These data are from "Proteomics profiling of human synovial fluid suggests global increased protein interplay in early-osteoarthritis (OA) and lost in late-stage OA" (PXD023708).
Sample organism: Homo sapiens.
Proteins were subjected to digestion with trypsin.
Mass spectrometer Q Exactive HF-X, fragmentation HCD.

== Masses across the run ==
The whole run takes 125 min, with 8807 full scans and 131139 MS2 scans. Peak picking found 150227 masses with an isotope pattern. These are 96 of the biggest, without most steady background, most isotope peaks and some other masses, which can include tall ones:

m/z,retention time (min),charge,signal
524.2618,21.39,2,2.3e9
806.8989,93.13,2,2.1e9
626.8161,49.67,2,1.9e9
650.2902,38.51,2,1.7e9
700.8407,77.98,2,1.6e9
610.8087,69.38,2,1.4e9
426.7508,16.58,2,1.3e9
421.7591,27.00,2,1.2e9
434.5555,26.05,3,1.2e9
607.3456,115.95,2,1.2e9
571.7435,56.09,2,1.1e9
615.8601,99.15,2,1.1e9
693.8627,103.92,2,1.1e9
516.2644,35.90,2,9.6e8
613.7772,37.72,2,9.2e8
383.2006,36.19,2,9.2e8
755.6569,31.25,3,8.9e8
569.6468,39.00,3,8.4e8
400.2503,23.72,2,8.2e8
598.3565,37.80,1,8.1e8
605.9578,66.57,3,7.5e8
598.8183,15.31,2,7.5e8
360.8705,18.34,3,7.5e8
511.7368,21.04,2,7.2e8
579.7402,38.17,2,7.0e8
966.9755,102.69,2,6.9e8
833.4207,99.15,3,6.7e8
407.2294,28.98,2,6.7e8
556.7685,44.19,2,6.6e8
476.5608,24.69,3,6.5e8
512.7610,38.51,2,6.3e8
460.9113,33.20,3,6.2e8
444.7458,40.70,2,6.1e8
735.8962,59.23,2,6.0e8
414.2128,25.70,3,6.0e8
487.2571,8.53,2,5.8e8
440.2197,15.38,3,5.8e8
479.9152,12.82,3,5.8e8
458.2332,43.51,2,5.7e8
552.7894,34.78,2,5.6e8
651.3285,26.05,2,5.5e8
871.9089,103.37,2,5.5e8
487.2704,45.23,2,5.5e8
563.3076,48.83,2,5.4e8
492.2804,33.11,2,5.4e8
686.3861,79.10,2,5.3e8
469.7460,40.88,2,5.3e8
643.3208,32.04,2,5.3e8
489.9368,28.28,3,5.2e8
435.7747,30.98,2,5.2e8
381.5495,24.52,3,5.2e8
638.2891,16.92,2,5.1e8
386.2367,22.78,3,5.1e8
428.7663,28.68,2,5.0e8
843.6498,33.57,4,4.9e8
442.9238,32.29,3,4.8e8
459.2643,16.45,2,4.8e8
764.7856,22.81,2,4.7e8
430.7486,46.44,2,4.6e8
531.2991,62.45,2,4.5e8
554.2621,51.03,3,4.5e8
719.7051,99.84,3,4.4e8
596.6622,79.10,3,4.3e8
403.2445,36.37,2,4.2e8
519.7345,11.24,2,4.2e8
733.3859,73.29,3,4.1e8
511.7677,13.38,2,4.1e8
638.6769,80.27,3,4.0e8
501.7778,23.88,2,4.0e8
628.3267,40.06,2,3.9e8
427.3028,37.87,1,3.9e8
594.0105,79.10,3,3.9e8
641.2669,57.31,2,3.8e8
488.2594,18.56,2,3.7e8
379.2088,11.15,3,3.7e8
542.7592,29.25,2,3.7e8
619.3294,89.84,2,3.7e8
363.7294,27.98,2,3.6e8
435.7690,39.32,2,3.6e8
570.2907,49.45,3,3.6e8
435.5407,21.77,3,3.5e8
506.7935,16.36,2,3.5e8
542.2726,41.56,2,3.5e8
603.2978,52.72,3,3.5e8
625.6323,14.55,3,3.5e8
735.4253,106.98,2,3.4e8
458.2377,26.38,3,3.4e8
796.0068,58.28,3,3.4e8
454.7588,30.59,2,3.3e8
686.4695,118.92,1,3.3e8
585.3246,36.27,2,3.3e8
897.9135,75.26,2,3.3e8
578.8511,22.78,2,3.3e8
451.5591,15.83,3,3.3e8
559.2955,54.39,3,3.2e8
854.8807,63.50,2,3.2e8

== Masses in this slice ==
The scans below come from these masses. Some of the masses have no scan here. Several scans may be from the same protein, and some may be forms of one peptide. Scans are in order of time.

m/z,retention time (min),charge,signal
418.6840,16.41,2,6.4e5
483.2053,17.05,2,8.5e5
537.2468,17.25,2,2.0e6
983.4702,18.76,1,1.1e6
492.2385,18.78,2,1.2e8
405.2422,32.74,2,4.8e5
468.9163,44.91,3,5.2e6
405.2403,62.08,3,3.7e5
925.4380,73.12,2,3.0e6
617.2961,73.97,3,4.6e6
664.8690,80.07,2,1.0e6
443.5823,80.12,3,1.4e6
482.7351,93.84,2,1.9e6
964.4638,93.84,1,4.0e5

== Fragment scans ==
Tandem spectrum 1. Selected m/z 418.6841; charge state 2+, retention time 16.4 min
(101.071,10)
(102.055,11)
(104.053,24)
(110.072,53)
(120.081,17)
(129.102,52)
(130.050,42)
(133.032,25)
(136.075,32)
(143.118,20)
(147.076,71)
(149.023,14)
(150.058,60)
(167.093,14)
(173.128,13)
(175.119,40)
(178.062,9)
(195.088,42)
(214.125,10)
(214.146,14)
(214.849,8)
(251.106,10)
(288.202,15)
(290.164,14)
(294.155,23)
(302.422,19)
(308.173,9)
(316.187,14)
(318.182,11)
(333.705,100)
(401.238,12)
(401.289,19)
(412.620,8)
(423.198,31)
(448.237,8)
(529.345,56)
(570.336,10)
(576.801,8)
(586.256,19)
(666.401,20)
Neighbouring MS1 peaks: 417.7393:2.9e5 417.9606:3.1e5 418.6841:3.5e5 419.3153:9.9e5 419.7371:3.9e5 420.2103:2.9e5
Putative IDs:
  GHVEYTM [very high]
Marked peaks:
150.058 → y1
110.072 → imm. H
195.088 → b2
136.075 → imm. Y
423.198 → b4
104.053 → imm. M
294.155 → b3
586.256 → b5
167.093 → a2
102.055 → imm. E
251.106 → y2

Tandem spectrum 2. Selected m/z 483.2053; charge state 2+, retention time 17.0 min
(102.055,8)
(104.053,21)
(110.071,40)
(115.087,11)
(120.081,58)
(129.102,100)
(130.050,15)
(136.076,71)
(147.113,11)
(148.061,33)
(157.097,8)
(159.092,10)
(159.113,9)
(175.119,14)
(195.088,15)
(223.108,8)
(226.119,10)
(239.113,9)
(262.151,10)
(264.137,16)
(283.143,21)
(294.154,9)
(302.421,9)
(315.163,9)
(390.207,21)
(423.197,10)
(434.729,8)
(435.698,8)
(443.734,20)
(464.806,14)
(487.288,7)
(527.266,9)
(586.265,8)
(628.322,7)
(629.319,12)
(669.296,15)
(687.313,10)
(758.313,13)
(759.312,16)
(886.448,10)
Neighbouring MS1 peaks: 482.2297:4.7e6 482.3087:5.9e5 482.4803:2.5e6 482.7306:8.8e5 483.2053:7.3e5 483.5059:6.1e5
Compared with scan 1, this peptide measures about 129.04 Da heavier. Shared peaks include scan 1's b2, b3, b4 and b5.
Putative IDs:
  GHVEYTME [very high]
Marked peaks:
136.076 → imm. Y
110.071 → imm. H
148.061 → y1
104.053 → imm. M
195.088 → b2
669.296 → b6-H2O
130.050 → y1-H2O
687.313 → b6
423.197 → b4
294.154 → b3
102.055 → imm. E
586.265 → b5

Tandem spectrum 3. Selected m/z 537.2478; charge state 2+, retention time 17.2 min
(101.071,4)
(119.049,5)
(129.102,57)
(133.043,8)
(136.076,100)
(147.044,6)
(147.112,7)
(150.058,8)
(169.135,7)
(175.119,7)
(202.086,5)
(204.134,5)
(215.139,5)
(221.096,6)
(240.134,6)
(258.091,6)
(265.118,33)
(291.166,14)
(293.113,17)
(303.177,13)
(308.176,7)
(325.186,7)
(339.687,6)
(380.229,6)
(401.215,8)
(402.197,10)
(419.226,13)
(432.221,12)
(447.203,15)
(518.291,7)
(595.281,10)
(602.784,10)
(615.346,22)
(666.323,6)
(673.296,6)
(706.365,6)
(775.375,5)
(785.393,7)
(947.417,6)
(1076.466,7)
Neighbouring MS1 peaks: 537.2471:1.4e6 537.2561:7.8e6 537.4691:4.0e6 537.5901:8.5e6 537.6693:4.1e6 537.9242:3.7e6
Putative IDs:
  GVAHNNLM(ox)AM [low]
Marked peaks:
129.102 → a2
150.058 → y1
706.365 → b7
221.096 → y2

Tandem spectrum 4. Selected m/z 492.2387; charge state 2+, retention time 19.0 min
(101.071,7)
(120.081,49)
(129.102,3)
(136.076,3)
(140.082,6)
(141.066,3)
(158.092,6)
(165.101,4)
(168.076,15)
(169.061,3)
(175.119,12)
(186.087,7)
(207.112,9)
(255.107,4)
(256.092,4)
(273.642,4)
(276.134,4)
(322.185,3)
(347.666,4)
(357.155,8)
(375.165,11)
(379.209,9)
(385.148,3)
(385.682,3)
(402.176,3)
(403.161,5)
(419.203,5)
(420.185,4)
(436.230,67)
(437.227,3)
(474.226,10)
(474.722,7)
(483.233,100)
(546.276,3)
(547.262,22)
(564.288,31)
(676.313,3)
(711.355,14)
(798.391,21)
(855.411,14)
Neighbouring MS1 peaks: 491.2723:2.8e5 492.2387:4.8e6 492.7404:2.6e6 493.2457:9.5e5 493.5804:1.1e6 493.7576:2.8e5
Putative IDs:
  QGSFQGGFR [very high]
Marked peaks:
483.233 → precursor-H2O^2
436.230 → y4
120.081 → imm. F
564.288 → y5
547.262 → y5-NH3
798.391 → y7
168.076 → b2-H2O
855.411 → y8
711.355 → y6
175.119 → y1
379.209 → y3
186.087 → b2
101.071 → a1
158.092 → a2
403.161 → b4-NH3
419.203 → y4-NH3
256.092 → b3-NH3
276.134 → int(FQ)
255.107 → b3-H2O
420.185 → b4
347.666 → y6-NH3^2
169.061 → b2-NH3
322.185 → y2
402.176 → b4-H2O

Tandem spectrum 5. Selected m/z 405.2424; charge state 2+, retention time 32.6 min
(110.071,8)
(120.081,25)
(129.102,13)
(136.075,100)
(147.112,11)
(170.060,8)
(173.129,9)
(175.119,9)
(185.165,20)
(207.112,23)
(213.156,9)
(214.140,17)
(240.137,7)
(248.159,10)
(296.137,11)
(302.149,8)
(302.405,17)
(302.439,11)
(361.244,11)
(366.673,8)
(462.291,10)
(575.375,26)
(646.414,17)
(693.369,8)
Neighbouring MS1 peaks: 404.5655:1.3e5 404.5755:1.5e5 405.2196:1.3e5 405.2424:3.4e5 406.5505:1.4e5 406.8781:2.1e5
Putative IDs:
  YALTLTK [very high]
Marked peaks:
136.075 → imm. Y
575.375 → y5
207.112 → a2
646.414 → y6
129.102 → y1-H2O
147.112 → y1
361.244 → y3
462.291 → y4
248.159 → y2

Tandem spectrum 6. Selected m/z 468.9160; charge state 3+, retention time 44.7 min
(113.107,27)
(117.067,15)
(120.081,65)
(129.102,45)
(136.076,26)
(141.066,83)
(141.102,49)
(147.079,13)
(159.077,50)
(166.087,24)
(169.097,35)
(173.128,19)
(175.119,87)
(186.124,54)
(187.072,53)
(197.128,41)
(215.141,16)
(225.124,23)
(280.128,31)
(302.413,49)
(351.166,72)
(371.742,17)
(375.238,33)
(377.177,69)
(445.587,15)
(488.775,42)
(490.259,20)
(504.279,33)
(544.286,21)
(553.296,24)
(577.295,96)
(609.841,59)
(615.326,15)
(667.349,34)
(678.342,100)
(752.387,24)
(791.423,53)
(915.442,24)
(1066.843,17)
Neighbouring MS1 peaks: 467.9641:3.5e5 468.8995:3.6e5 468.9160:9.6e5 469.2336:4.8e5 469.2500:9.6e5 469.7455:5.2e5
Putative IDs:
  ADLEK(cam)LTSLSDR [moderate]
Marked peaks:
678.342 → y6
577.295 → y5
175.119 → y1
377.177 → y3
609.841 → y10^2
791.423 → y7
187.072 → b2
159.077 → a2
488.775 → y8^2
197.128 → int(LT-H2O)
667.349 → y11^2
553.296 → y9^2
544.286 → y9-H2O^2
490.259 → y4
215.141 → int(LT)

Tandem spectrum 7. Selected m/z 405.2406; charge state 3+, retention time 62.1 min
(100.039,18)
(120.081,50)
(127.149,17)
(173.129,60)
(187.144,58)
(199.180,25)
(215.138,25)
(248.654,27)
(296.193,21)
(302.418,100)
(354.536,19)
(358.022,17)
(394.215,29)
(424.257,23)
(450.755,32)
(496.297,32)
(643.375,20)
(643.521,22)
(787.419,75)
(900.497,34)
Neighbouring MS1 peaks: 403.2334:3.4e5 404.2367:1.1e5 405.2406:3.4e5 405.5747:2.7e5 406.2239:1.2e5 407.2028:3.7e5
Putative IDs:
  VTLLSGFHALR [moderate]
Marked peaks:
787.419 → y7
173.129 → a2
187.144 → int(TL-CO)
120.081 → imm. F
900.497 → y8
496.297 → y4
450.755 → y8^2
394.215 → y7^2
248.654 → y4^2
215.138 → int(TL)
296.193 → b3-H2O
643.375 → y5

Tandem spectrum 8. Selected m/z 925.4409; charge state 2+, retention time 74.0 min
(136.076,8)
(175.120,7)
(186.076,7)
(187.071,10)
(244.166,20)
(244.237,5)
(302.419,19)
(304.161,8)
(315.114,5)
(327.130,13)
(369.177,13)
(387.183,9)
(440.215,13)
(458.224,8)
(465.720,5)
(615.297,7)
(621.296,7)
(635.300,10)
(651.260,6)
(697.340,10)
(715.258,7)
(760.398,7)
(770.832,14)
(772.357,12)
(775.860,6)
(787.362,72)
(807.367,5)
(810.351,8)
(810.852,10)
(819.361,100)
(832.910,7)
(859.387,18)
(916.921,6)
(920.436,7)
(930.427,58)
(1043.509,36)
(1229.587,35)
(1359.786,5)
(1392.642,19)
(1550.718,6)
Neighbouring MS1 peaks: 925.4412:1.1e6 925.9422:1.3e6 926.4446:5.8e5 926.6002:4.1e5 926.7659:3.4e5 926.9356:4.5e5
Putative IDs:
  DALSAYWIASHTTEER [very high]
Marked peaks:
930.427 → y8
1043.509 → y9
1229.587 → y10
1392.642 → y11
859.387 → y7
369.177 → b4-H2O
440.215 → b5-H2O
772.357 → y6
187.071 → b2
635.300 → y5
387.183 → b4
304.161 → y2
458.224 → b5
136.076 → imm. Y
621.296 → b6
175.120 → y1
615.297 → y10^2
1550.718 → y13
775.860 → y13^2
916.921 → precursor-NH3^2
807.367 → b7
465.720 → y8^2

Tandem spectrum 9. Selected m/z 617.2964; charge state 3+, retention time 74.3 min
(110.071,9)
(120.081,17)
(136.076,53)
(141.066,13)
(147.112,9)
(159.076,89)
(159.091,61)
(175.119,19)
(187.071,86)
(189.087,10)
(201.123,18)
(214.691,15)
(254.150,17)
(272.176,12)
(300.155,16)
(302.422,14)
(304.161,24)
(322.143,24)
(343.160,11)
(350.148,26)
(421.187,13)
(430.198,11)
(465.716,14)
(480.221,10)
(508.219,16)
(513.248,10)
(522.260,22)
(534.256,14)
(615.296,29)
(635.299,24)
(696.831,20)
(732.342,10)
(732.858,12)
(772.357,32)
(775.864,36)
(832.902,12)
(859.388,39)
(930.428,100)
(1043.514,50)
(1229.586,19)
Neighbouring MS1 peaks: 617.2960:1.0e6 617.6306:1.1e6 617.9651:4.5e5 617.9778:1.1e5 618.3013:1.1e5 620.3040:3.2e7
The same neutral mass as scan 8, in a different charge state and at about the same time. Recurring here: scan 8's y6, y7, y8, y8^2, y9, y10, y10^2 and y13^2.
Putative IDs:
  DALSAYWIASHTTEER [very high]
Marked peaks:
930.428 → y8
159.076 → a2
187.071 → b2
159.091 → imm. W
136.076 → imm. Y
1043.514 → y9
859.388 → y7
775.864 → y13^2
772.357 → y6
615.296 → y10^2
350.148 → int(YW)
635.299 → y5
304.161 → y2
522.260 → y9^2
696.831 → y11^2
175.119 → y1
1229.586 → y10
201.123 → int(LS)
300.155 → b3
508.219 → int(SAYW)
534.256 → y4
465.716 → y8^2
421.187 → int(AYW)
430.198 → y7^2
732.342 → y12^2
513.248 → y9-H2O^2
110.071 → imm. H

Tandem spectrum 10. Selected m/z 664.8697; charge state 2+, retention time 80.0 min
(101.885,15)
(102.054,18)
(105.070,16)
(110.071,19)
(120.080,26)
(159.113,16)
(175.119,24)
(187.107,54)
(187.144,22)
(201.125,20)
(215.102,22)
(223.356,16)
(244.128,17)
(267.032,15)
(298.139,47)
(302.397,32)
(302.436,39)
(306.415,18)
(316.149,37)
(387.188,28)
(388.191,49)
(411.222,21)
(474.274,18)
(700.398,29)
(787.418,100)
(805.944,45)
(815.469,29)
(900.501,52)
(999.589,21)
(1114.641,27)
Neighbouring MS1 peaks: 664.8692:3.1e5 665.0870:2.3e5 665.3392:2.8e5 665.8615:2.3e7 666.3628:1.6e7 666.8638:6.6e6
Putative IDs:
  DVTLLSGFHALR [very high]
Marked peaks:
787.418 → y7
187.107 → a2
900.501 → y8
298.139 → b3-H2O
316.149 → b3
1114.641 → y10
120.080 → imm. F
175.119 → y1
215.102 → b2
411.222 → b4-H2O
201.125 → int(VT)
110.071 → imm. H

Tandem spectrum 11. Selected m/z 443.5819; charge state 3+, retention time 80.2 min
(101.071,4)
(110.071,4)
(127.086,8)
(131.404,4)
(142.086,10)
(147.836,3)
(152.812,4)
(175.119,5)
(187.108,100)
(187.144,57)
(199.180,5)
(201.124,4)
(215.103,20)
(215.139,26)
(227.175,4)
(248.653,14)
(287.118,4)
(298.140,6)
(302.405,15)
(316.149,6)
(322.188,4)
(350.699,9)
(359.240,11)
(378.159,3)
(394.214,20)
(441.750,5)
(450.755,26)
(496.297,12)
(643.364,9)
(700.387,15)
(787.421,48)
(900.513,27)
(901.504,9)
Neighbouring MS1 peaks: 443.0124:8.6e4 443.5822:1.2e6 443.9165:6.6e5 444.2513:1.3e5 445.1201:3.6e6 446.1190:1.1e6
The same neutral mass as scan 10, in a different charge state and at about the same time. The peaks in common include that scan's b2, b3, y1, y7 and y8.
Putative IDs:
  DVTLLSGFHALR [very high]
Marked peaks:
187.108 → a2
187.144 → int(TL-CO)
787.421 → y7
900.513 → y8
215.139 → int(TL)
450.755 → y8^2
394.214 → y7^2
215.103 → b2
700.387 → y6
248.653 → y4^2
496.297 → y4
359.240 → y3
350.699 → y6^2
643.364 → y5
298.140 → b3-H2O
316.149 → b3
199.180 → int(LL-CO)
441.750 → y8-H2O^2
175.119 → y1
201.124 → int(VT)
110.071 → imm. H
322.188 → y5^2
227.175 → int(LL)

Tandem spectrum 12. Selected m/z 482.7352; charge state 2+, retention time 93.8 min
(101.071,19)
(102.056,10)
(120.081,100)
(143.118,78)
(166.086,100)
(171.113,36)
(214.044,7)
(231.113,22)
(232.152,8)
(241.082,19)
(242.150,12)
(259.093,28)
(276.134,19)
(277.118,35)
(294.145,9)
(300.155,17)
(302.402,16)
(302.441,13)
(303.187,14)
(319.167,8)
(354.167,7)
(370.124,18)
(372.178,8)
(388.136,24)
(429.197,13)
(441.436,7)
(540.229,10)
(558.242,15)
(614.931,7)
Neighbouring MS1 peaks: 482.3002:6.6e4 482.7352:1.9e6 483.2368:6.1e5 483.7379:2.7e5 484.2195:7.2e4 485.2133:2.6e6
Putative IDs:
  GLEEELQF [very high]
Marked peaks:
120.081 → imm. F
166.086 → y1
143.118 → a2
171.113 → b2
277.118 → y2-NH3
259.093 → int(EE)
388.136 → int(EEE)
241.082 → int(EE-H2O)
276.134 → y2-H2O
101.071 → imm. Q
370.124 → int(EEE-H2O)
300.155 → b3
558.242 → b5
429.197 → b4
242.150 → int(LQ)
540.229 → b5-H2O
102.056 → imm. E
294.145 → y2
372.178 → int(LEE)
354.167 → int(LEE-H2O)

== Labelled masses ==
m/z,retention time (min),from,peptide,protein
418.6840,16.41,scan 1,GHVEYTM,C4B (or a close relative)
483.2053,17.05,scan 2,GHVEYTME,C4B (or a close relative)
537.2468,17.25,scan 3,GVAHNNLM(ox)AM (uncertain),"C4B (or a close relative), if the peptide is right"
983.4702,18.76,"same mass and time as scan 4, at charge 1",QGSFQGGFR,C4B (or a close relative)
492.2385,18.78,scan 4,QGSFQGGFR,C4B (or a close relative)
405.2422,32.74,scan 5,YALTLTK,C4B (or a close relative)
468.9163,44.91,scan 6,ADLEK(cam)LTSLSDR (uncertain),"C4B (or a close relative), if the peptide is right"
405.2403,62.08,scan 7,VTLLSGFHALR (uncertain),"C4B (or a close relative), if the peptide is right"
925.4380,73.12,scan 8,DALSAYWIASHTTEER,C4B (or a close relative)
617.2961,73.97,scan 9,DALSAYWIASHTTEER,C4B (or a close relative)
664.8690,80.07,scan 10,DVTLLSGFHALR,C4B (or a close relative)
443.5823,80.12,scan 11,DVTLLSGFHALR,C4B (or a close relative)
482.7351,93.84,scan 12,GLEEELQF,C4B (or a close relative)
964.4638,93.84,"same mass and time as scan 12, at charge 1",GLEEELQF,C4B (or a close relative)

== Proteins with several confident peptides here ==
- Scans 1, 2, 4, 5, 8, 9, 10, 11 and 12: 7 peptides of Complement C4-B (C4B, P0C0L5). These scans cover residues 1198-1204, 1292-1300, 1310-1325, 1353-1360, 1405-1412 and 1487-1498 of its 1744 residues. Each could also come from a close relative. Scans 3, 6 and 7 may belong here too.